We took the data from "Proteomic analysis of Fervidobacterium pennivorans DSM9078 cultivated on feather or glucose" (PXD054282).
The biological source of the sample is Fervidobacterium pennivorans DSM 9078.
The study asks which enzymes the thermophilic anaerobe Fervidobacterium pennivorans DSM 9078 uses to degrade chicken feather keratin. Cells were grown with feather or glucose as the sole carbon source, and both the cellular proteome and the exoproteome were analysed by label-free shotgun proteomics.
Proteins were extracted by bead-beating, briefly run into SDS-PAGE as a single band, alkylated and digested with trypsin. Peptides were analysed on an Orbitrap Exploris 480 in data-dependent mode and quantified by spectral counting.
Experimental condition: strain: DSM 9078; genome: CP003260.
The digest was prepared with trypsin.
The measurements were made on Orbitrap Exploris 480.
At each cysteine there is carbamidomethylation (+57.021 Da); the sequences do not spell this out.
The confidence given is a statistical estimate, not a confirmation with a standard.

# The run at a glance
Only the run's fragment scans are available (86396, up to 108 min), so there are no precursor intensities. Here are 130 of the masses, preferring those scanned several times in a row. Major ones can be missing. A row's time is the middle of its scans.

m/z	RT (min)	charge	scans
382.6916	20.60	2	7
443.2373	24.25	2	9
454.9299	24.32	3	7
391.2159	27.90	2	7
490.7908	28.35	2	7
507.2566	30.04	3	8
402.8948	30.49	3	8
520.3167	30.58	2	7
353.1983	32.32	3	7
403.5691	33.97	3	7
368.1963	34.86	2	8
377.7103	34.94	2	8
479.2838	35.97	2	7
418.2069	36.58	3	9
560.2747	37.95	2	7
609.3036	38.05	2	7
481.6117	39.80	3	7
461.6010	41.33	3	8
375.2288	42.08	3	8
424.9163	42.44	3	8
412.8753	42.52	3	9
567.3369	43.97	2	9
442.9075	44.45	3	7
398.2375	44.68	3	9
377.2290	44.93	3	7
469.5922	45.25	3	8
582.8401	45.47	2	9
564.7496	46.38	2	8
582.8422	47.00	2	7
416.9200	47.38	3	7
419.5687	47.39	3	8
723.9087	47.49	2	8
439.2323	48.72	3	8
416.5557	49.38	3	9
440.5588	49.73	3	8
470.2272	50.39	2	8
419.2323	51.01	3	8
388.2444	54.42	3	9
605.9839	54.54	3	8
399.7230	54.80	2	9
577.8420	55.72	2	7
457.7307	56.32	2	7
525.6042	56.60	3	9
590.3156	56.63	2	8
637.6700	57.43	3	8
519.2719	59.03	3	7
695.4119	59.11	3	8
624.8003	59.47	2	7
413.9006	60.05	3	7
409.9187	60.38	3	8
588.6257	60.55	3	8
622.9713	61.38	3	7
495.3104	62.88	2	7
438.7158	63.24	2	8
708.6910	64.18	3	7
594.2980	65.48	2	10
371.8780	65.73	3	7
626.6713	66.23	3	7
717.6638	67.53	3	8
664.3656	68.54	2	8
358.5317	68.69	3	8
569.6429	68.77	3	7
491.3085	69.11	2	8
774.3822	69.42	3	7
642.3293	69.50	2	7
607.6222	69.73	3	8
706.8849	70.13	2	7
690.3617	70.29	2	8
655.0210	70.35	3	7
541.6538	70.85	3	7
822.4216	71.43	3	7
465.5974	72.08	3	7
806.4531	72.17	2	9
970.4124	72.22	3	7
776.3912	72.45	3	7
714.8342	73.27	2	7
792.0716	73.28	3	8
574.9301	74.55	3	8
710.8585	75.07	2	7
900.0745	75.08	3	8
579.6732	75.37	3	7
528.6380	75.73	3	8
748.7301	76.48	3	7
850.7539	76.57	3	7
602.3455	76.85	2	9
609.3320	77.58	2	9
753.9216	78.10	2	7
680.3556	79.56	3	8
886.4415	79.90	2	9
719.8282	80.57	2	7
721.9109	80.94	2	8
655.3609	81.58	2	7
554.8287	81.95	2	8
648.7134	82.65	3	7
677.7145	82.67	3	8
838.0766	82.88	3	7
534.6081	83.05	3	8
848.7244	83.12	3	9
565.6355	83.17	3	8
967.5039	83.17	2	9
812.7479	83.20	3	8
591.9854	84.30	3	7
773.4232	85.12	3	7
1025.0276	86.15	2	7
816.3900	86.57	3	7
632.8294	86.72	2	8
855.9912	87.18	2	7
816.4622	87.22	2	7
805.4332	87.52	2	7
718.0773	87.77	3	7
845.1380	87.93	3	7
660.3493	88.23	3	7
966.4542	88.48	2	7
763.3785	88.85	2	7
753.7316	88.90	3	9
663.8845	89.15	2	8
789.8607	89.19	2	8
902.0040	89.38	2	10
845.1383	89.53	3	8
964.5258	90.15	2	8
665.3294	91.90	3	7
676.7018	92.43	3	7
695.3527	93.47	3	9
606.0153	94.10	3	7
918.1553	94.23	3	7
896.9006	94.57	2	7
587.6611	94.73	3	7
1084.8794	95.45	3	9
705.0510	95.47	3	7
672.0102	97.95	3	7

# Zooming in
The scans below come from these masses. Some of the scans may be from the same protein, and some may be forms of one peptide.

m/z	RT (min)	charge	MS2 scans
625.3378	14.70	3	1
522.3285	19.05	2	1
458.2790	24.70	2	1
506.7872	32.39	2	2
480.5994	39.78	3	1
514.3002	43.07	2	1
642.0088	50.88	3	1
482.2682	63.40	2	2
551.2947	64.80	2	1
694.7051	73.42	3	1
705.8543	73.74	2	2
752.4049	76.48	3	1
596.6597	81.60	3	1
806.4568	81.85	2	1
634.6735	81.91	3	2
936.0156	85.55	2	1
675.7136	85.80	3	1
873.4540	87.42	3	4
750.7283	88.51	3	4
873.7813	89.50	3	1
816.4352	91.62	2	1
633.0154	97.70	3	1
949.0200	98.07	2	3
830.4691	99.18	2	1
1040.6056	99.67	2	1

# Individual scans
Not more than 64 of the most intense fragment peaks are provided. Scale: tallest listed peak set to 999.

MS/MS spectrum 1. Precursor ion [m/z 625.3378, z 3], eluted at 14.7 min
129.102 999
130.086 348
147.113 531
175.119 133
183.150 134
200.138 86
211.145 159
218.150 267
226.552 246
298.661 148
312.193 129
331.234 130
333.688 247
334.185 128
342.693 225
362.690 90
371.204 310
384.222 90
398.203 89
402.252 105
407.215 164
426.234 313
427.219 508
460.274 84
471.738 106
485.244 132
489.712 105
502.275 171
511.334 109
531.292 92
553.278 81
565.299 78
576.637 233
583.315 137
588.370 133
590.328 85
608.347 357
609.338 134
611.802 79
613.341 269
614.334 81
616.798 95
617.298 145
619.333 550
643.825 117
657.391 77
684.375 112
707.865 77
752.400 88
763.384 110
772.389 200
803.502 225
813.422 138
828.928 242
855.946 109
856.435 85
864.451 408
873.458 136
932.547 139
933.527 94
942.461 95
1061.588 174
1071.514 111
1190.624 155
Best candidate: KNQVVGFDIDIANELAK
Est. probability: 70%
Lower-ranked matches: another sequence or form, probability 30%
Marked peaks:
ion	m/z
y1	147.113
y2	218.150
y3	331.234
y4	460.274
y8	873.458
y14++	752.400
b3	371.204
b13++	707.865
b14++	772.389
b15++	828.928
b16++	864.451
y1-H2O	129.102
y1-NH3	130.086
y2-H2O	200.138
y8-NH3	856.435
b6-H2O	608.347
b6-NH3	609.338
b14-H2O++	763.384
b16-NH3++	855.946
precursor-H2O+++	619.333
int. QVVG	384.222

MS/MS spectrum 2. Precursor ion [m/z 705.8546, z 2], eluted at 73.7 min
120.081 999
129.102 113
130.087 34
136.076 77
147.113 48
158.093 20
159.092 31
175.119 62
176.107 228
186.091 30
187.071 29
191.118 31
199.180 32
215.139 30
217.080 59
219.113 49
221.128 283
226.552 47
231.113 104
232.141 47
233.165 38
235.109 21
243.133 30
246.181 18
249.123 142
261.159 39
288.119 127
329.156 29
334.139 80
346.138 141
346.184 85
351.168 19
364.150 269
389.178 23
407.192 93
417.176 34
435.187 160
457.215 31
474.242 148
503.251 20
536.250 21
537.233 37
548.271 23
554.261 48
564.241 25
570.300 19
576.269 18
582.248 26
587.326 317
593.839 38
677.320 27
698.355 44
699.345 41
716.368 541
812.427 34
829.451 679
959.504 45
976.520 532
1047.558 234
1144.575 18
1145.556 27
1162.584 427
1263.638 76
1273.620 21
Best candidate: FTDAFLELQNGR
Est. probability: 99%
Lower-ranked matches: none in contention
Marked peaks:
ion	m/z
y1	175.119
y2	232.141
y3	346.184
y4	474.242
y5	587.326
y6	716.368
y7	829.451
y8	976.520
y9	1047.558
y10	1162.584
y11	1263.638
b2	249.123
b3	364.150
b4	435.187
y1-NH3	158.093
y3-NH3	329.156
y4-NH3	457.215
y5-NH3	570.300
y6-H2O	698.355
y6-NH3	699.345
y7-NH3	812.427
y10-H2O	1144.575
y10-NH3	1145.556
b2-H2O	231.113
b3-H2O	346.138
b4-H2O	417.176
b5-H2O	564.241
a2	221.128
a4	407.192
int. DA	187.071
int. AF-CO	191.118
int. LE-CO	215.139
int. TD	217.080
int. AF	219.113
int. FL-CO	233.165
int. LE	243.133
int. FL	261.159
int. TDA	288.119
int. DAF	334.139
immonium F	120.081

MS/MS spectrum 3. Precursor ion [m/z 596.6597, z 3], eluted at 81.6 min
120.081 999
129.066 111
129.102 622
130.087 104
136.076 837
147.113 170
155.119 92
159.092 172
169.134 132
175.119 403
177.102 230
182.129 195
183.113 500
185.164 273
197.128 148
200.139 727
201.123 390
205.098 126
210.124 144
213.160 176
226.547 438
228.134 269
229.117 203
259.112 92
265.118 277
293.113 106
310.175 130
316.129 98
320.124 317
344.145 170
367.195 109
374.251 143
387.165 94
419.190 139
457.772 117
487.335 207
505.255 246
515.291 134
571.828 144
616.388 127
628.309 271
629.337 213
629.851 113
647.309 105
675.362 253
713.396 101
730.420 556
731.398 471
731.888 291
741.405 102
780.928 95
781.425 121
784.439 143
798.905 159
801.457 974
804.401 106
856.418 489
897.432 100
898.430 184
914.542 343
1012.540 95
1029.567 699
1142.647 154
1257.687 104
Best candidate: QVVGFDIDIANELAKR
Est. probability: 99%
Lower-ranked matches: none in contention
Marked peaks:
ion	m/z
y1	175.119
y3	374.251
y4	487.335
y5	616.388
y6	730.420
y7	801.457
y8	914.542
y8++	457.772
y9	1029.567
y9++	515.291
y10	1142.647
y10++	571.828
y11	1257.687
y11++	629.337
y13++	731.398
y14++	780.928
b2	228.134
y6-NH3	713.396
y7-NH3	784.439
y9-NH3	1012.540
b2-H2O	210.124
b3-NH3	310.175
b4-NH3	367.195
b6-H2O	628.309
b7-H2O	741.405
b8-H2O	856.418
b15-NH3++	798.905
a2	200.139
int. GF-CO	177.102
int. DI-CO	201.123
int. GF	205.098
int. DI	229.117
int. GFD	320.124
int. DID	344.145
int. VGFD	419.190
immonium F	120.081
y14++ M+1	781.425

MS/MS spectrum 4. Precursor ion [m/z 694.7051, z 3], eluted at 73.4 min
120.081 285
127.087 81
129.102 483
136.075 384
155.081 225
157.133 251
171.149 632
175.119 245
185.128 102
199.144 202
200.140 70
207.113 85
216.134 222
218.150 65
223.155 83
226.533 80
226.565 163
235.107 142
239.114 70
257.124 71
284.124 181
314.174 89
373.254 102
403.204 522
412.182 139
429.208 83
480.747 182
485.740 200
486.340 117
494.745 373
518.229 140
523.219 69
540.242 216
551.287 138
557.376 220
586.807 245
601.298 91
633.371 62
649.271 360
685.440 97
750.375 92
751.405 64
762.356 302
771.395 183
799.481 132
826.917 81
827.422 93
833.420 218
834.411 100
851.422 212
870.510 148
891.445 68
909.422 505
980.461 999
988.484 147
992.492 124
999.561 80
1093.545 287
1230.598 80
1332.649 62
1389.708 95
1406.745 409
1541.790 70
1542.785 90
Best candidate: VVDFSKPYFEANQAIVVR
Est. probability: 99%
Lower-ranked matches: none in contention
Marked peaks:
ion	m/z
y1	175.119
y3	373.254
y4	486.340
y5	557.376
y6	685.440
y7	799.481
y8	870.510
y9	999.561
y12	1406.745
b2	199.144
b3	314.174
y12-NH3	1389.708
a2	171.149
immonium F	120.081
immonium Y	136.075
Likely interfering peptide: PGEQQPLTHIAFIMDGNGR/3 at m/z 694.35, with b2 155.081, b3 284.124, y4 403.204, b4 412.182, y5 518.229, b5 540.242, y6 649.271, b7 750.375, y7 762.356, b8 851.422, y8 909.422, y9 980.461, b9 988.484, y10 1093.545, y11 1230.598, y14 1541.790

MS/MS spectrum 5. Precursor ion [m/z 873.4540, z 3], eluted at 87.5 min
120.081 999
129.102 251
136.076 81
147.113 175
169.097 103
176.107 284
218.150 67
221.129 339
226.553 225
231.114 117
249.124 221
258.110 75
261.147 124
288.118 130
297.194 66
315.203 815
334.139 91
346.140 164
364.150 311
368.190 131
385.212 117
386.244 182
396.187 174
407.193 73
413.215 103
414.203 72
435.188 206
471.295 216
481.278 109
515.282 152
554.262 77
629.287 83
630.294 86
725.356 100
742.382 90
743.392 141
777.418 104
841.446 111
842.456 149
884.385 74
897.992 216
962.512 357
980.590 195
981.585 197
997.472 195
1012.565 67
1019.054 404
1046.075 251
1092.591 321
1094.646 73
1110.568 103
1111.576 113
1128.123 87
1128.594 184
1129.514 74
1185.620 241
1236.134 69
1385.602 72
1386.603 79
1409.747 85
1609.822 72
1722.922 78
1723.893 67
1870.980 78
Compared with scan 2, the neutral mass is about 1207.65 Da heavier. Recurring here: scan 2's b2, b3 and b4.
Best candidate: FTDAFLELQNGRVDAVVLDEAPAK
Est. probability: 99%
Lower-ranked matches: none in contention
Marked peaks:
ion	m/z
y1	147.113
y2	218.150
y3	315.203
y4	386.244
y5	515.282
y7	743.392
y8	842.456
y10	1012.565
y15++	777.418
y16++	841.446
y17++	897.992
y18++	962.512
y19++	1019.054
y20++	1092.591
y22++	1185.620
y23++	1236.134
b2	249.124
b3	364.150
b4	435.188
y1-H2O	129.102
y3-H2O	297.194
y11-NH3	1110.568
b2-H2O	231.114
b3-H2O	346.140
a2	221.129
a4	407.193
int. AP	169.097
int. TDA	288.118
int. DAF	334.139
int. LQNG	413.215
immonium F	120.081
y11-NH3 M+1	1111.576

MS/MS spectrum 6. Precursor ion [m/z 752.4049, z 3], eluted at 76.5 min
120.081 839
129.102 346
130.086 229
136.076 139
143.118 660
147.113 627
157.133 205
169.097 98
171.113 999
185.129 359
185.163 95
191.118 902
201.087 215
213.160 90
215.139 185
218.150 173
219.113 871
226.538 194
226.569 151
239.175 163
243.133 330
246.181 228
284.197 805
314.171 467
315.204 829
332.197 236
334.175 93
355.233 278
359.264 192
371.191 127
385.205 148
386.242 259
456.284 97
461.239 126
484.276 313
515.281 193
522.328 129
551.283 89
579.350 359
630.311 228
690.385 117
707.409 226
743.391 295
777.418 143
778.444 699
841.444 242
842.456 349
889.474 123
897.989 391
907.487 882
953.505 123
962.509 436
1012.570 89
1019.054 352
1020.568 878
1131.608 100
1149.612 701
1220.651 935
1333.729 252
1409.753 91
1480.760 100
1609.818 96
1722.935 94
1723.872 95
Compared with scan 5, this peptide measures about 363.15 Da lighter. Shared peaks include scan 5's y7, y8, y10, y15++, y16++, y17++, y18++ and y19++.
Best candidate: AFLELQNGRVDAVVLDEAPAK
Est. probability: 99%
Lower-ranked matches: none in contention
Marked peaks:
ion	m/z
y1	147.113
y2	218.150
y3	315.204
y4	386.242
y5	515.281
y6	630.311
y7	743.391
y8	842.456
y10	1012.570
y15++	777.418
y16++	841.444
y17++	897.989
y18++	962.509
y19++	1019.054
b2	219.113
b3	332.197
b4	461.239
y1-H2O	129.102
y1-NH3	130.086
y17-NH3++	889.474
y18-H2O++	953.505
b16-H2O	1722.935
a2	191.118
int. ELQ	371.191
int. VDAV	385.205
int. LELQ	484.276
immonium F	120.081

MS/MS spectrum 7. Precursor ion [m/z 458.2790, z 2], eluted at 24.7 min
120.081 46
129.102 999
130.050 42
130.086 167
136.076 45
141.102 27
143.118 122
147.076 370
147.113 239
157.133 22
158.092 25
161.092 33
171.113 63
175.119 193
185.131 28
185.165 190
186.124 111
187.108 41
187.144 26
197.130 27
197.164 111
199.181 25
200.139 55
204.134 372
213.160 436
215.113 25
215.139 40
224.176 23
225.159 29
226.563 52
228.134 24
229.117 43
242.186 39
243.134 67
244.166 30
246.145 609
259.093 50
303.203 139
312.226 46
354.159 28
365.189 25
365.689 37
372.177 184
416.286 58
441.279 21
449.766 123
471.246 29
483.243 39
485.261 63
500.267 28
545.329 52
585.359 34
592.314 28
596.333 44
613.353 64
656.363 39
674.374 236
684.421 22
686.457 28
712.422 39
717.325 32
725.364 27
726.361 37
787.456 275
Best candidate: KLEELVGK
Est. probability: 99%
Lower-ranked matches: none in contention
Marked peaks:
ion	m/z
y1	147.113
y2	204.134
y3	303.203
y4	416.286
y5	545.329
y6	674.374
y7	787.456
b2	242.186
b4	500.267
b5	613.353
b6	712.422
y1-H2O	129.102
y1-NH3	130.086
y2-H2O	186.124
y2-NH3	187.108
y6-H2O	656.363
b2-H2O	224.176
b2-NH3	225.159
b4-NH3	483.243
b5-NH3	596.333
a5	585.359
precursor-NH3++	449.766
int. LEE	372.177
int. EELV	471.246
int. LEEL	485.261

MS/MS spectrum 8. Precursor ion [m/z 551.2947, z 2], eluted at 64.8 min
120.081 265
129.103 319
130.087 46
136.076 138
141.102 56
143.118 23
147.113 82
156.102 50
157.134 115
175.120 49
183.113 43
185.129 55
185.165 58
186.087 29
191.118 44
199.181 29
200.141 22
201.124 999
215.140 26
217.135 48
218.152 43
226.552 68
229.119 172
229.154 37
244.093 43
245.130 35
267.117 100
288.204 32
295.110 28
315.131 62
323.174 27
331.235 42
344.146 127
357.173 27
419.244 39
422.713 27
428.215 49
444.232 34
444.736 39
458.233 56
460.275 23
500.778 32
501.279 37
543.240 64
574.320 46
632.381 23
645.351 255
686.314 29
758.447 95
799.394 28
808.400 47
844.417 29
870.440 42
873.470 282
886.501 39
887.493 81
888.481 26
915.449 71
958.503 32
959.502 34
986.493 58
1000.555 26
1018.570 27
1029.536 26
Best candidate: DIDIANELAK
Est. probability: 99%
Lower-ranked matches: none in contention
Marked peaks:
ion	m/z
y1	147.113
y2	218.152
y3	331.235
y4	460.275
y5	574.320
y7	758.447
y8	873.470
b2	229.119
b3	344.146
y1-H2O	129.103
y1-NH3	130.087
y2-H2O	200.141
a2	201.124
int. IA-CO	157.134
int. IA	185.129
int. AN	186.087
int. NE	244.093
int. ANE	315.131
int. IANE	428.215

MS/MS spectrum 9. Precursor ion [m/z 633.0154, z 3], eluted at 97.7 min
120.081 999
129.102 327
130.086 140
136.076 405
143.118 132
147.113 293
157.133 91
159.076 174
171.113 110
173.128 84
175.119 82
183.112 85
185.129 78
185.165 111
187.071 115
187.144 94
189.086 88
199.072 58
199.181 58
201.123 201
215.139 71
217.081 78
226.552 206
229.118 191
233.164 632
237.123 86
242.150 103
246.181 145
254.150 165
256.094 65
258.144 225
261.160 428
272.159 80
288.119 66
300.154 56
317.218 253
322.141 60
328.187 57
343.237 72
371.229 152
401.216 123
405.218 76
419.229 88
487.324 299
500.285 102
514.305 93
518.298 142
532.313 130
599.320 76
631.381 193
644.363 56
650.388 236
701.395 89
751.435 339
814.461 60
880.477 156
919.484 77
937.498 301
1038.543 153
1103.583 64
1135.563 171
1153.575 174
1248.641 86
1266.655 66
Best candidate: FLISAVIDTGETYGIAVK
Est. probability: 99%
Lower-ranked matches: none in contention
Marked peaks:
ion	m/z
y1	147.113
y2	246.181
y3	317.218
y5	487.324
y6	650.388
y7	751.435
y8	880.477
y9	937.498
y10	1038.543
y11	1153.575
y12	1266.655
b2	261.160
b5	532.313
b6	631.381
y1-H2O	129.102
y1-NH3	130.086
y9-H2O	919.484
y11-H2O	1135.563
y12-H2O	1248.641
b5-H2O	514.305
a2	233.164
int. AV-CO	143.118
int. IA-CO	157.133
int. SA	159.076
int. AV	171.113
int. IS-CO	173.128
int. IS-H2O	183.112
int. IA	185.129
int. GE	187.071
int. DT-CO	189.086
int. DT-H2O	199.072
int. IS	201.123
int. DT	217.081
int. ID	229.118
int. GIA	242.150
int. ISA-H2O	254.150
int. SAV	258.144
int. ISA	272.159
int. TGE	288.119
int. TYG	322.141
int. VID	328.187
int. ISAV	371.229
immonium F	120.081
immonium Y	136.076

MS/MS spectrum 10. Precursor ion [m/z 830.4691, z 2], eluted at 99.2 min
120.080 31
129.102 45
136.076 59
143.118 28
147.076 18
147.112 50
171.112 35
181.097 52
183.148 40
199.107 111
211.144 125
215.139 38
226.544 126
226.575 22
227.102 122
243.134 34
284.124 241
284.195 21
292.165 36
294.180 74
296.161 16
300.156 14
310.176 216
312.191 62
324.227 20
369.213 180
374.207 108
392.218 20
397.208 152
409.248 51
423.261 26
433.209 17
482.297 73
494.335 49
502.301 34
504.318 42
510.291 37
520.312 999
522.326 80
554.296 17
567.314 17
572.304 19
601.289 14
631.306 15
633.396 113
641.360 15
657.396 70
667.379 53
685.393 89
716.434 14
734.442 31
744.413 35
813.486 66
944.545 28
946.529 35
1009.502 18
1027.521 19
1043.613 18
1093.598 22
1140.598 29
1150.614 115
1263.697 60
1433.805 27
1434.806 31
Best candidate: ELLNFVNQTLDILK
Est. probability: 55%
Lower-ranked matches: another sequence or form, probability 45%
Marked peaks:
ion	m/z
y1	147.112
y8	944.545
y9	1043.613
b2	243.134
y1-H2O	129.102
y7-NH3	813.486
a2	215.139
immonium F	120.080

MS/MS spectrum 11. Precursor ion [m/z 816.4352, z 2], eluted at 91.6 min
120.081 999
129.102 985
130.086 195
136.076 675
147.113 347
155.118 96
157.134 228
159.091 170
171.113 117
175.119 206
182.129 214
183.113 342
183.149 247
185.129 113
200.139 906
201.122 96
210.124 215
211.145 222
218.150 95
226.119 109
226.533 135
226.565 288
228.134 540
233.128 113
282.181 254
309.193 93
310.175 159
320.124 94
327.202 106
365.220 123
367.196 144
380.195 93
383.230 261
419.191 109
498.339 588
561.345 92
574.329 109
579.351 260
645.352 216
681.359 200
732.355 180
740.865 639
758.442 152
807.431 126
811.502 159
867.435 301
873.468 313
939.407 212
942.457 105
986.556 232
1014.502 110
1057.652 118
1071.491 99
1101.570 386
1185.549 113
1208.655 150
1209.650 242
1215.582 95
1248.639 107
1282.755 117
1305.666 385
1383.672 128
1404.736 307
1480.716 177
Compared with scan 3, this peptide measures about 156.10 Da lighter. Recurring here: scan 3's b2. Shifted by that mass: that scan's y3 to 218.150 (y2 here), y7 to 645.352 (y6 here), y8 to 758.442 (y7 here), y9 to 873.468 (y8 here), y10 to 986.556 (y9 here).
Best candidate: QVVGFDIDIANELAK
Est. probability: 99%
Lower-ranked matches: none in contention
Marked peaks:
ion	m/z
y1	147.113
y2	218.150
y6	645.352
y7	758.442
y8	873.468
y9	986.556
y10	1101.570
y11	1248.639
y12	1305.666
y13	1404.736
b2	228.134
b3	327.202
y1-H2O	129.102
y1-NH3	130.086
y2-NH3	201.122
b2-H2O	210.124
b3-H2O	309.193
b3-NH3	310.175
b4-NH3	367.196
a2	200.139
precursor-H2O++	807.431
int. IA-CO	157.134
int. IA	185.129
int. GFD	320.124
int. VGFD	419.191
immonium F	120.081

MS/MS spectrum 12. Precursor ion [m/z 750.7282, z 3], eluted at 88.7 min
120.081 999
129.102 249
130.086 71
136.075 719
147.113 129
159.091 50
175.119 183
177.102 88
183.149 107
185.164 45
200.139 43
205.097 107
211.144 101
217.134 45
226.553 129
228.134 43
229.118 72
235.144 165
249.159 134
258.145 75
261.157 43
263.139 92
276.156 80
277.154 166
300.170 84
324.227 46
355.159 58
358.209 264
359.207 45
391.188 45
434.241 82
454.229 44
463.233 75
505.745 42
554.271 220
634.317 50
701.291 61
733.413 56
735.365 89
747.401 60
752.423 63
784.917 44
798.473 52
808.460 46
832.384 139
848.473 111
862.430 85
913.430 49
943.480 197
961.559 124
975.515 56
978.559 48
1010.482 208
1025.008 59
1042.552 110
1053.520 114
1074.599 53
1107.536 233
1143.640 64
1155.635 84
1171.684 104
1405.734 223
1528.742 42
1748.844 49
Best candidate: GKLIVGTEPTFPPFEFVDEK
Est. probability: 90%
Lower-ranked matches: none in contention
Marked peaks:
ion	m/z
y1	147.113
y2	276.156
y7	913.430
y8	1010.482
y8++	505.745
y9	1107.536
y9++	554.271
b8	798.473
b11	1143.640
y1-H2O	129.102
y1-NH3	130.086
y2-H2O	258.145
b10-H2O	978.559
immonium F	120.081

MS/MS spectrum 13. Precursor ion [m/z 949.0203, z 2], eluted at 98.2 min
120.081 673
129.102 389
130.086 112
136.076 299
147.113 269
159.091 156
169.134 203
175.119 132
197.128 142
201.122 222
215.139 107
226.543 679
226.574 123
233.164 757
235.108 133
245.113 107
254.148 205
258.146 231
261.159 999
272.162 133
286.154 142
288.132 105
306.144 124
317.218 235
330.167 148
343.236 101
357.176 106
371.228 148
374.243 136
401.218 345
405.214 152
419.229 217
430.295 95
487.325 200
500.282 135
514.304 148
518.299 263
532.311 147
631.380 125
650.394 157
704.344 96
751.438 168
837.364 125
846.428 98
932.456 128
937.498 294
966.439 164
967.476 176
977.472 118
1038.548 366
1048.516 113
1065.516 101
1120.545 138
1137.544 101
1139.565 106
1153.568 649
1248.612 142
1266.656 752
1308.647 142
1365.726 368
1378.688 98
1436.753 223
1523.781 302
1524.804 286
Same neutral mass as scan 9, in a different charge state. The peaks in common include scan 9's y3, y5, y6, y7, y9, y10, y11 and y12.
Best candidate: FLISAVIDTGETYGIAVK
Est. probability: 99%
Lower-ranked matches: none in contention
Marked peaks:
ion	m/z
y1	147.113
y3	317.218
y4	430.295
y5	487.325
y6	650.394
y7	751.438
y9	937.498
y10	1038.548
y11	1153.568
y12	1266.656
y13	1365.726
y14	1436.753
y15	1523.781
b2	261.159
b3	374.243
b5	532.311
b6	631.380
y1-H2O	129.102
y1-NH3	130.086
b5-H2O	514.304
a2	233.164
int. IS	201.122
int. ISA-H2O	254.148
int. SAV	258.146
int. ISA	272.162
int. IDT	330.167
int. ISAV	371.228
int. YGIA	405.214
immonium F	120.081
immonium Y	136.076

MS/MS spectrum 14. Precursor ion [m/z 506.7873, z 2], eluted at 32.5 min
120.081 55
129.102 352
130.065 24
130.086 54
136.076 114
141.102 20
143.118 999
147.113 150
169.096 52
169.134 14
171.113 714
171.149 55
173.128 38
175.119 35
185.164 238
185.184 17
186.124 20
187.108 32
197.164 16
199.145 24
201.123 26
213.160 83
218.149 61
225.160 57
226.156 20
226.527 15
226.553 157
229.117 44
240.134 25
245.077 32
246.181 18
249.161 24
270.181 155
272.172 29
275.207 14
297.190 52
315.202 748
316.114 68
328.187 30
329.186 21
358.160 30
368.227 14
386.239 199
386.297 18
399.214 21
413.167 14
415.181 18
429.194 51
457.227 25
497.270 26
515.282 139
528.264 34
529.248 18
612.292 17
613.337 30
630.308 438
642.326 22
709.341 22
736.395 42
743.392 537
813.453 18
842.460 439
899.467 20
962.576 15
Compared with scan 6, the neutral mass is about 1242.63 Da lighter. Recurring here: scan 6's y1, y2, y3, y4, y5, y6, y7 and y8.
Best candidate: AVVLDEAPAK
Est. probability: 99%
Lower-ranked matches: none in contention
Marked peaks:
ion	m/z
y1	147.113
y2	218.149
y3	315.202
y4	386.239
y5	515.282
y6	630.308
y7	743.392
y8	842.460
b2	171.113
b3	270.181
y1-H2O	129.102
y1-NH3	130.086
y2-NH3	201.123
y3-H2O	297.190
y4-H2O	368.227
y5-H2O	497.270
y6-H2O	612.292
a2	143.118
int. AP-CO	141.102
int. AP	169.096
int. VV-CO	171.149
int. VL-CO	185.164
int. VV	199.145
int. VL	213.160
int. LD	229.117
int. APA	240.134
int. DE	245.077
int. DEA	316.114
int. VLD	328.187
int. LDE	358.160
int. DEAP	413.167
int. LDEA	429.194
int. VLDE	457.227

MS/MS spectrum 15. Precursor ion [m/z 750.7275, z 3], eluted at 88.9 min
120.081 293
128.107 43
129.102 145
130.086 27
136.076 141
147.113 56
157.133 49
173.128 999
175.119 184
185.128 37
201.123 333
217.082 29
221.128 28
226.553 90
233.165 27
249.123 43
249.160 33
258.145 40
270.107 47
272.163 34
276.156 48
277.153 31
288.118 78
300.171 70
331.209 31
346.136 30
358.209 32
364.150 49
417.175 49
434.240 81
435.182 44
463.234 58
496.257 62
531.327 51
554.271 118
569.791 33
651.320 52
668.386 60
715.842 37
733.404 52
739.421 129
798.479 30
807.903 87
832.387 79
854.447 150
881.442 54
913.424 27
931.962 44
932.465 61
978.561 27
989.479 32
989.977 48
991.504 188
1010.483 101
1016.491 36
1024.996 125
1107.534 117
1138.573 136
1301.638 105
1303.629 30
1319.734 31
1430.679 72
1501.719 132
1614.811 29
Same precursor as scan 12 and at about the same time. Shared peaks include scan 12's b8, y1, y2, y7, y8, y9 and y9++.
Best candidate: GKLIVGTEPTFPPFEFVDEK
Est. probability: 90%
Lower-ranked matches: none in contention
Marked peaks:
ion	m/z
y1	147.113
y2	276.156
y7	913.424
y8	1010.483
y9	1107.534
y9++	554.271
b8	798.479
y1-H2O	129.102
y1-NH3	130.086
y2-H2O	258.145
b10-H2O	978.561
b13-H2O	1319.734
immonium F	120.081
Likely interfering peptide: TVADTFIAEYFHDAHSLGVR/3 at m/z 750.37, with y1 175.119, b2 201.123, b3 272.163, y3 331.209, y5 531.327, y6 668.386, y7 739.421, y8 854.447, y9 991.504, y10 1138.573, y11 1301.638, y12 1430.679, y13 1501.719, y14 1614.811

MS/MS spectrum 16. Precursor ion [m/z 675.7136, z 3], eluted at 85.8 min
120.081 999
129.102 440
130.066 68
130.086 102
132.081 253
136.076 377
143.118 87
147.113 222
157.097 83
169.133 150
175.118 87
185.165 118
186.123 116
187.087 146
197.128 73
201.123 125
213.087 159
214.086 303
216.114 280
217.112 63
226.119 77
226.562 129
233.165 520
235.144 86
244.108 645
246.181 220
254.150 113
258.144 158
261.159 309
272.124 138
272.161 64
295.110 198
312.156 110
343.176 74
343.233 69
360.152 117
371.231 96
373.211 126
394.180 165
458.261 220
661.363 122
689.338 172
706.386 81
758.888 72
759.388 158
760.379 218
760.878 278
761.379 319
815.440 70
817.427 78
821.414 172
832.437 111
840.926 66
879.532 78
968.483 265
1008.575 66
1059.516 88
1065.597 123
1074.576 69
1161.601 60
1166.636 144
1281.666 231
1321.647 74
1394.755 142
Against scan 13, this peptide measures about 128.09 Da heavier. The peaks in common include that scan's b2 and y1. Shifted by that mass: scan 13's y7 to 879.532 (y8 here), y9 to 1065.597 (y10 here), y10 to 1166.636 (y11 here), y11 to 1281.666 (y12 here), y12 to 1394.755 (y13 here).
Best candidate: FLISAVIDTGETYGIAVKK
Est. probability: 90%
Lower-ranked matches: none in contention
Marked peaks:
ion	m/z
y1	147.113
y8	879.532
y9	1008.575
y10	1065.597
y11	1166.636
y12	1281.666
y13	1394.755
b2	261.159
y1-H2O	129.102
y1-NH3	130.086
a2	233.165
int. ISA-H2O	254.150
int. SAV	258.144
int. ISA	272.161
int. ISAV	371.231
immonium F	120.081
immonium Y	136.076

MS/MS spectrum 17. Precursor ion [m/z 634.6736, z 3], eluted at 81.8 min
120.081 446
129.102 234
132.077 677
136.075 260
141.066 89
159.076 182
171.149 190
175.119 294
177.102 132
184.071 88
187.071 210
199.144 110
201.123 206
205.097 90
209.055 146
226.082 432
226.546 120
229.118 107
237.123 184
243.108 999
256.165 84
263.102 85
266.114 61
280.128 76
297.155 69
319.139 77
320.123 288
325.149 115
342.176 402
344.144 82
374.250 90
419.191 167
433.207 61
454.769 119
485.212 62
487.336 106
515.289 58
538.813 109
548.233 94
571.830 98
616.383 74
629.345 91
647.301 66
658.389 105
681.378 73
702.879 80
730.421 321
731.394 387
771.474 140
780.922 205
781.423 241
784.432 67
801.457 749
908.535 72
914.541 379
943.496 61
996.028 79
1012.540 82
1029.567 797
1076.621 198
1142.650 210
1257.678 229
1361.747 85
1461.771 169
Compared with scan 3, the neutral mass is about 114.04 Da heavier. Shared peaks include scan 3's y9, y9++, y10, y10++, y11, y11++, y13++ and y14++. Moved by the same mass: scan 3's b2 to 342.176 (b3 here).
Best candidate: NQVVGFDIDIANELAKR
Est. probability: 99%
Lower-ranked matches: none in contention
Marked peaks:
ion	m/z
y1	175.119
y3	374.250
y4	487.336
y5	616.383
y6	730.421
y7	801.457
y8	914.541
y9	1029.567
y9++	515.289
y10	1142.650
y10++	571.830
y11	1257.678
y11++	629.345
y12++	702.879
y13	1461.771
y13++	731.394
y14++	780.922
b2	243.108
b3	342.176
y7-NH3	784.432
y9-NH3	1012.540
b2-NH3	226.082
b3-NH3	325.149
int. VV-CO	171.149
int. GF-CO	177.102
int. VV	199.144
int. DI-CO	201.123
int. GF	205.097
int. DI	229.118
int. VVG	256.165
int. FD	263.102
int. GFD	320.123
int. DID	344.144
int. VGFD	419.191
int. GFDI	433.207
immonium F	120.081
y14++ M+1	781.423

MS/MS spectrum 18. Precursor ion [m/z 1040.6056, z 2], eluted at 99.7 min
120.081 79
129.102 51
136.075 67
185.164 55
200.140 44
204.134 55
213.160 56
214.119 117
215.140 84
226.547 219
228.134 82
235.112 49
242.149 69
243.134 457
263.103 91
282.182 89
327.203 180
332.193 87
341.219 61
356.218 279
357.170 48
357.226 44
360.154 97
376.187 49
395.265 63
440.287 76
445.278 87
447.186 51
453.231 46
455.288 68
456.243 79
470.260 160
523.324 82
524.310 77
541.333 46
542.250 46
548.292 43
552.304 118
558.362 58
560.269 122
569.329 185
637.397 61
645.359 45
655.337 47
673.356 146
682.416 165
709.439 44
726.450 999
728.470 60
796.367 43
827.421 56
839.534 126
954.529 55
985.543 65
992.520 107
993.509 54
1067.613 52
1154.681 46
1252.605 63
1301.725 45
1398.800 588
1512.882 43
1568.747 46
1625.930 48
Best candidate: LEIVNLPFDSLIPALLQGK
Est. probability: 99%
Lower-ranked matches: none in contention
Marked peaks:
ion	m/z
y2	204.134
y3	332.193
y4	445.278
y5	558.362
y7	726.450
y8	839.534
y11	1154.681
y13	1398.800
y15	1625.930
b2	243.134
b3	356.218
b4	455.288
b5	569.329
b6	682.416
y1-H2O	129.102
y5-NH3	541.333
b5-NH3	552.304
a2	215.140
int. IV-CO	185.164
int. NL-CO	200.140
int. IV	213.160
int. VN	214.119
int. NL	228.134
int. LQ	242.149
int. FD	263.103
int. IPA	282.182
int. IVN	327.203
int. PFD	360.154
int. LIPA	395.265
int. IVNL	440.287
int. PFDS	447.186
int. EIVN	456.243
int. PALLQ	523.324
int. PFDSL	560.269
int. PFDSLI	673.356
immonium F	120.081

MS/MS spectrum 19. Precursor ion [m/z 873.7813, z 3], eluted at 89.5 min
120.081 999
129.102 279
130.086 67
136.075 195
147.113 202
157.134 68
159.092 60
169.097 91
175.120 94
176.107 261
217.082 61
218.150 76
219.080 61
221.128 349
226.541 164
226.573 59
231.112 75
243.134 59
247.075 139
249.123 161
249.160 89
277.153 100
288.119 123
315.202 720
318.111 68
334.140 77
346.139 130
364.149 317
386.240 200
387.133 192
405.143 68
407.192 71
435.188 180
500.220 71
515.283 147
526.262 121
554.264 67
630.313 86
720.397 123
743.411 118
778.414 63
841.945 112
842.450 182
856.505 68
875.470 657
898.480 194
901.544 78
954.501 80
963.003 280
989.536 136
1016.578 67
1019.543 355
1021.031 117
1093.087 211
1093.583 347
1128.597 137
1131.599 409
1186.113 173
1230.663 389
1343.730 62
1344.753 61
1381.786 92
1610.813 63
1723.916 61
Relative to scan 5, this peptide measures about 0.98 Da heavier. Recurring here: scan 5's b2, b3, b4, y1, y2, y3, y4 and y5. Shifted by that mass, divided by the ion's charge: scan 5's y16++ to 841.945, y17++ to 898.480, y18++ to 963.003, y19++ to 1019.543, y20++ to 1093.087.
Best candidate: FTDAFLELQN(+0.98)GRVDAVVLDEAPAK
Est. probability: 90%
Lower-ranked matches: FTDAFLELQ(+0.98)NGRVDAVVLDEAPAK, probability 10%
Too few site-determining ions to place the modification firmly.
Marked peaks for the leading candidate:
ion	m/z
y1	147.113
y2	218.150
y3	315.202
y4	386.240
y5	515.283
y6	630.313
y14++	720.397
y16++	841.945
y17++	898.480
y18++	963.003
y19++	1019.543
y20++	1093.087
y21++	1128.597
y22++	1186.113
b2	249.123
b3	364.149
b4	435.188
y1-H2O	129.102
y1-NH3	130.086
b2-H2O	231.112
b3-H2O	346.139
a2	221.128
a4	407.192
int. AP	169.097
int. TD	217.082
int. LE	243.134
int. TDA	288.119
int. DAF	334.140
immonium F	120.081
y16++ M+1	842.450
y20++ M+1	1093.583

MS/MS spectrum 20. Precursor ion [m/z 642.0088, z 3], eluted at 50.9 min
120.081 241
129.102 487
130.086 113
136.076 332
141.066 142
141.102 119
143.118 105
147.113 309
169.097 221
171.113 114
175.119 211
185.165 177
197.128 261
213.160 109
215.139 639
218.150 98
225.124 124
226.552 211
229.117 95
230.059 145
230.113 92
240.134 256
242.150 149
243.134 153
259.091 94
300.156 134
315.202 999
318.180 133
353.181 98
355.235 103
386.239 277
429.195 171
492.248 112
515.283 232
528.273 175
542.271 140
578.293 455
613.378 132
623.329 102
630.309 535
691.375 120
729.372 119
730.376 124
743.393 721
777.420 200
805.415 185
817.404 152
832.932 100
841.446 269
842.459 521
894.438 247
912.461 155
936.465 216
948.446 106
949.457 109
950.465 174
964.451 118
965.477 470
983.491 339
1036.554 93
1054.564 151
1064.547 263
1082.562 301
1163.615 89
Against scan 6, this peptide measures about 331.19 Da lighter. Recurring here: that scan's y3, y4, y5, y6, y7, y8, y15++ and y16++.
Best candidate: ELQNGRVDAVVLDEAPAK
Est. probability: 99%
Lower-ranked matches: none in contention
Marked peaks:
ion	m/z
y1	147.113
y2	218.150
y3	315.202
y4	386.239
y5	515.283
y6	630.309
y7	743.393
y8	842.459
y15++	777.420
y16++	841.446
b2	243.134
b8	912.461
b9	983.491
b9++	492.248
b10	1082.562
b15++	805.415
y1-H2O	129.102
y1-NH3	130.086
y16-NH3++	832.932
b2-H2O	225.124
b3-H2O	353.181
b8-H2O	894.438
b9-H2O	965.477
b10-H2O	1064.547
b11-H2O	1163.615
a2	215.139
a10	1054.564
int. AP-CO	141.102
int. AV-CO	143.118
int. AP	169.097
int. AV	171.113
int. VL-CO	185.165
int. VL	213.160
int. LD	229.117
int. APA	240.134
int. LQ	242.150
int. LDEA	429.195

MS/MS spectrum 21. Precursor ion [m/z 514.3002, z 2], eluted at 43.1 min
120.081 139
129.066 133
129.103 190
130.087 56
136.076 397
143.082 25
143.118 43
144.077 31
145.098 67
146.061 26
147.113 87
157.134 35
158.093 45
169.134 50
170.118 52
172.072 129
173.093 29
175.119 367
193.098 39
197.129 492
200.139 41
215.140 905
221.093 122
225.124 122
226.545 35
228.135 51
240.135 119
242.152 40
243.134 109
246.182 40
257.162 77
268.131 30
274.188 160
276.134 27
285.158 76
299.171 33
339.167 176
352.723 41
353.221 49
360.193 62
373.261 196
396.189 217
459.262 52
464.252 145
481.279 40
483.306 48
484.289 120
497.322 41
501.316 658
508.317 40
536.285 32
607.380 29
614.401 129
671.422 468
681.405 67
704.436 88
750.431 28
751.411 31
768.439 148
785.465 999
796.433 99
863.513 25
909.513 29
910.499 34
Best candidate: EINGIQVVR
Est. probability: 99%
Lower-ranked matches: none in contention
Marked peaks:
ion	m/z
y1	175.119
y2	274.188
y3	373.261
y4	501.316
y5	614.401
y6	671.422
y7	785.465
b2	243.134
y1-NH3	158.093
y2-NH3	257.162
y4-H2O	483.306
y4-NH3	484.289
y7-NH3	768.439
b2-H2O	225.124
b3-H2O	339.167
b4-H2O	396.189
a2	215.140
int. NG-CO	144.077
int. NG	172.072
int. IN-CO	200.139
int. IN	228.135
int. IQ	242.152
int. ING	285.158
int. GIQ	299.171

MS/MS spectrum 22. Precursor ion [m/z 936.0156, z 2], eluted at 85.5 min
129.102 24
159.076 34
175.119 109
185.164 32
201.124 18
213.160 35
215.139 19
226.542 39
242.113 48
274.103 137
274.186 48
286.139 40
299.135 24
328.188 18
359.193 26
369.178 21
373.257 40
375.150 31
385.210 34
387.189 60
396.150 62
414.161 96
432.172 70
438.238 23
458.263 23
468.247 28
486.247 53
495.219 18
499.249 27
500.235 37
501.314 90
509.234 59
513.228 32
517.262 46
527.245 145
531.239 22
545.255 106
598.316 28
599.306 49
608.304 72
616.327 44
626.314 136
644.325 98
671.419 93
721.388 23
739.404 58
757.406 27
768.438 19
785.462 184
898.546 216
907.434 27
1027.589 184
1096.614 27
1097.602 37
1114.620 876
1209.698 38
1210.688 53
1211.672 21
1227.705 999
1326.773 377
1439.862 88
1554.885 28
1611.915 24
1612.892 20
Relative to scan 21, the neutral mass is about 843.43 Da heavier. Shared peaks include scan 21's y1, y2, y3, y4, y6 and y7.
Best candidate: GTTGDLVISEINGIQVVR
Est. probability: 99%
Lower-ranked matches: none in contention
Marked peaks:
ion	m/z
y1	175.119
y2	274.186
y3	373.257
y4	501.314
y6	671.419
y7	785.462
y8	898.546
y9	1027.589
y10	1114.620
y11	1227.705
y12	1326.773
y13	1439.862
y14	1554.885
y15	1611.915
b2	159.076
b5	432.172
b6	545.255
b7	644.325
b8	757.406
y7-NH3	768.438
y10-H2O	1096.614
y10-NH3	1097.602
y11-H2O	1209.698
y11-NH3	1210.688
b3-H2O	242.113
b4-H2O	299.135
b5-H2O	414.161
b6-H2O	527.245
b7-H2O	626.314
b8-H2O	739.404
a6	517.262
a7	616.327
int. LV-CO	185.164
int. IS	201.124
int. LV	213.160
int. TGD	274.103
int. GDL	286.139
int. DLV	328.188
int. TTGD	375.150
int. GDLV	385.210
int. TGDL	387.189

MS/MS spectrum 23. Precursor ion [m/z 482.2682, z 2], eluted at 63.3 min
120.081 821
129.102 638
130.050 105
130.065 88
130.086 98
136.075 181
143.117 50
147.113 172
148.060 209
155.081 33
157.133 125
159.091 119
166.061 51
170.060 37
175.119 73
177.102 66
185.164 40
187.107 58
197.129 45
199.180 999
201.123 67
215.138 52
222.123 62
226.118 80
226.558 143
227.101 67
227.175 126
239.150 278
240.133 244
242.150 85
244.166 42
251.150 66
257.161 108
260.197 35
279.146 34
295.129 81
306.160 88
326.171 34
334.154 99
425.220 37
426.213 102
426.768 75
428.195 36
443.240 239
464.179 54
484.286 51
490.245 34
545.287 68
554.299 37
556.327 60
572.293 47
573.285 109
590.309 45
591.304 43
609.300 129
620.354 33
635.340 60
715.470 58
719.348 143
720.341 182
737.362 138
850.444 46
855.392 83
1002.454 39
Best candidate: LIQKWFE
Est. probability: 99%
Lower-ranked matches: none in contention
Marked peaks:
ion	m/z
y1	148.060
y2	295.129
y4	609.300
y5	737.362
y6	850.444
b2	227.175
y1-H2O	130.050
y5-H2O	719.348
y5-NH3	720.341
a2	199.180
int. IQ	242.150
int. QK	257.161
int. WF-CO	306.160
int. WF	334.154
int. QKW	443.240
int. IQKW	556.327
int. QKWF	590.309
immonium F	120.081
immonium W	159.091

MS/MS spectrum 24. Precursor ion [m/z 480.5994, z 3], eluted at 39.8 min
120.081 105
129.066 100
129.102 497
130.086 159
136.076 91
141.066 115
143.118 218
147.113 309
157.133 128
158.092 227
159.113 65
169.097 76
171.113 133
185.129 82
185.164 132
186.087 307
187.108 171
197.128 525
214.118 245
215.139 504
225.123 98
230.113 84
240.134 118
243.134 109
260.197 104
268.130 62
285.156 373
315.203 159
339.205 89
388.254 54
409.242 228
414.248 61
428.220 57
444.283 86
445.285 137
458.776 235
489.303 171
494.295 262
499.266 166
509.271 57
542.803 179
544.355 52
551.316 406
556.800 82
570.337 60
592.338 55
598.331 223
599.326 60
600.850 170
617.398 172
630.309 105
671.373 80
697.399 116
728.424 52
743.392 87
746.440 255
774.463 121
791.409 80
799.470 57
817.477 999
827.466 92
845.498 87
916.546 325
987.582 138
Compared with scan 14, this peptide measures about 427.22 Da heavier. Recurring here: scan 14's y1, y3, y6 and y7. Moved by the same mass: scan 14's b2 to 598.331 (b6 here), b3 to 697.399 (b7 here).
Best candidate: GRVDAVVLDEAPAK
Est. probability: 90%
Lower-ranked matches: none in contention
Marked peaks:
ion	m/z
y1	147.113
y3	315.203
y6	630.309
y7	743.392
b5	499.266
b6	598.331
b7	697.399
y1-H2O	129.102
y1-NH3	130.086
a6	570.337

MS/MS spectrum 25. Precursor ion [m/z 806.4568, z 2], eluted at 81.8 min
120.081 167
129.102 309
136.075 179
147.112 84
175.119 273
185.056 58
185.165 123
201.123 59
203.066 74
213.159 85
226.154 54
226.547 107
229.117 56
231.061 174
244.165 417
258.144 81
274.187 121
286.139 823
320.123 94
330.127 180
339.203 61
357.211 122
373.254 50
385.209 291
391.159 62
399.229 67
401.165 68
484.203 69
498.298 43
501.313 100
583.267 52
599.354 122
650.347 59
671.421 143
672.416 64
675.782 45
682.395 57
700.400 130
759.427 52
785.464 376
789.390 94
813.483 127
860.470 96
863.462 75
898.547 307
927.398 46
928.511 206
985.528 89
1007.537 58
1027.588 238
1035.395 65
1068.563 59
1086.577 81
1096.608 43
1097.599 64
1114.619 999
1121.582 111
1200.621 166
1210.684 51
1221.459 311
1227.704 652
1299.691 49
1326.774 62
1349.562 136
Relative to scan 22, the neutral mass is about 259.12 Da lighter. The peaks in common include scan 22's y4, y6, y7, y8, y9, y10, y11 and y12. Moved by the same mass: scan 22's b6 to 286.139 (b3 here), b7 to 385.209 (b4 here).
Best candidate: GDLVISEINGIQVVR
Est. probability: 99%
Lower-ranked matches: none in contention
Marked peaks:
ion	m/z
y1	175.119
y2	274.187
y3	373.254
y4	501.313
y6	671.421
y7	785.464
y8	898.547
y9	1027.588
y10	1114.619
y11	1227.704
y12	1326.774
b3	286.139
b4	385.209
y10-H2O	1096.608
y10-NH3	1097.599
y11-NH3	1210.684
a3	258.144
a4	357.211
int. LV-CO	185.165
int. IS	201.123
int. LV	213.159
int. DL	229.117

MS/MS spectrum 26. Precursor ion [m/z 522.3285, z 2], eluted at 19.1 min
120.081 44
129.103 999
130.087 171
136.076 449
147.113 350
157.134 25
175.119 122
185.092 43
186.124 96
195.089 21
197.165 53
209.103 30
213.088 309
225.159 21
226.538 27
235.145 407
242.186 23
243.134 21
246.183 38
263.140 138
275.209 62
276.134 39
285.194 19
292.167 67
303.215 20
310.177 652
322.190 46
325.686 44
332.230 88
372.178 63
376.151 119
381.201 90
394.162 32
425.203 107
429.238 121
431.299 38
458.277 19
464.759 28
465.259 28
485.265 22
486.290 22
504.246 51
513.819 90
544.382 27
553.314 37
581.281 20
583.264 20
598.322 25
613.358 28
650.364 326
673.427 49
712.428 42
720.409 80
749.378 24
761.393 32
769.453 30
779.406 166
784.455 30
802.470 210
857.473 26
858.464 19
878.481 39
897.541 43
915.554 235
Compared with scan 7, this peptide measures about 128.10 Da heavier. Shared peaks include that scan's b2, b5, b6 and y1. Moved by the same mass: that scan's y2 to 332.230 (y3 here), y3 to 431.299 (y4 here), y4 to 544.382 (y5 here), y5 to 673.427 (y6 here), y6 to 802.470 (y7 here).
Best candidate: KLEELVGKK
Est. probability: 99%
Lower-ranked matches: none in contention
Marked peaks:
ion	m/z
y1	147.113
y2	275.209
y3	332.230
y4	431.299
y5	544.382
y6	673.427
y7	802.470
y8	915.554
y8++	458.277
b2	242.186
b5	613.358
b6	712.428
b7	769.453
b8	897.541
y1-H2O	129.103
y1-NH3	130.087
y7-H2O	784.455
b2-NH3	225.159
precursor-NH3++	513.819
int. VGK	285.194
int. LEE	372.178
int. LEEL	485.265
Likely interfering peptide: YVEPSYKR/2 at m/z 521.27, with y1 175.119, b2 263.140, y2 303.215, y4 553.314, y5 650.364, y6 779.406, y7 878.481

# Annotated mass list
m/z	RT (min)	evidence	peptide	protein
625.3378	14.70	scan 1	KNQVVGFDIDIANELAK (uncertain)	Amino acid ABC transporter substrate-binding protein, PAAT family (H9UCQ3), if the peptide is right
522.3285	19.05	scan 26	KLEELVGKK	Amino acid ABC transporter substrate-binding protein, PAAT family (H9UCQ3)
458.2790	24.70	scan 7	KLEELVGK	Amino acid ABC transporter substrate-binding protein, PAAT family (H9UCQ3)
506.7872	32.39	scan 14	AVVLDEAPAK	Amino acid ABC transporter substrate-binding protein, PAAT family (H9UCQ3)
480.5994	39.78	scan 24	GRVDAVVLDEAPAK	Amino acid ABC transporter substrate-binding protein, PAAT family (H9UCQ3)
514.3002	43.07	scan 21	EINGIQVVR	Amino acid ABC transporter substrate-binding protein, PAAT family (H9UCQ3)
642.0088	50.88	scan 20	ELQNGRVDAVVLDEAPAK	Amino acid ABC transporter substrate-binding protein, PAAT family (H9UCQ3)
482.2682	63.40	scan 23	LIQKWFE	Amino acid ABC transporter substrate-binding protein, PAAT family (H9UCQ3)
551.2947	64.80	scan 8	DIDIANELAK	Amino acid ABC transporter substrate-binding protein, PAAT family (H9UCQ3)
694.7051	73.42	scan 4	VVDFSKPYFEANQAIVVR	Amino acid ABC transporter substrate-binding protein, PAAT family (H9UCQ3)
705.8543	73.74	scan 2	FTDAFLELQNGR	Amino acid ABC transporter substrate-binding protein, PAAT family (H9UCQ3)
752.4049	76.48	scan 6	AFLELQNGRVDAVVLDEAPAK	Amino acid ABC transporter substrate-binding protein, PAAT family (H9UCQ3)
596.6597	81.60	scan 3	QVVGFDIDIANELAKR	Amino acid ABC transporter substrate-binding protein, PAAT family (H9UCQ3)
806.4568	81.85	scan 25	GDLVISEINGIQVVR	Amino acid ABC transporter substrate-binding protein, PAAT family (H9UCQ3)
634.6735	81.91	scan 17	NQVVGFDIDIANELAKR	Amino acid ABC transporter substrate-binding protein, PAAT family (H9UCQ3)
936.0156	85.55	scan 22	GTTGDLVISEINGIQVVR	Amino acid ABC transporter substrate-binding protein, PAAT family (H9UCQ3)
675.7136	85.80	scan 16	FLISAVIDTGETYGIAVKK	Amino acid ABC transporter substrate-binding protein, PAAT family (H9UCQ3)
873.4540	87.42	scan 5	FTDAFLELQNGRVDAVVLDEAPAK	Amino acid ABC transporter substrate-binding protein, PAAT family (H9UCQ3)
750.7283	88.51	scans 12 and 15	GKLIVGTEPTFPPFEFVDEK	Amino acid ABC transporter substrate-binding protein, PAAT family (H9UCQ3)
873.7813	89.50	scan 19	FTDAFLELQN(+0.98)GRVDAVVLDEAPAK (site uncertain)	Amino acid ABC transporter substrate-binding protein, PAAT family (H9UCQ3)
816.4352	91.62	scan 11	QVVGFDIDIANELAK	Amino acid ABC transporter substrate-binding protein, PAAT family (H9UCQ3)
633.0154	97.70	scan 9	FLISAVIDTGETYGIAVK	Amino acid ABC transporter substrate-binding protein, PAAT family (H9UCQ3)
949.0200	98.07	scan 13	FLISAVIDTGETYGIAVK	Amino acid ABC transporter substrate-binding protein, PAAT family (H9UCQ3)
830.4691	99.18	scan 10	ELLNFVNQTLDILK (uncertain)	Amino acid ABC transporter substrate-binding protein, PAAT family (H9UCQ3), if the peptide is right
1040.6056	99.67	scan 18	LEIVNLPFDSLIPALLQGK	Amino acid ABC transporter substrate-binding protein, PAAT family (H9UCQ3)

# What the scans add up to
- Scans 2, 3, 4, 5, 6, 7, 8, 9, 11, 12, 13, 14, 15, 16, 17, 18, 19, 20, 21, 22, 23, 24, 25 and 26: 21 peptides of Amino acid ABC transporter substrate-binding protein, PAAT family (Ferpe_1208, H9UCQ3). These scans cover residues 32-68, 73-91, 108-125, 134-142, 148-165, 169-192, 201-219 and 244-250 of its 250 residues. Scans 1 and 10 may belong here too.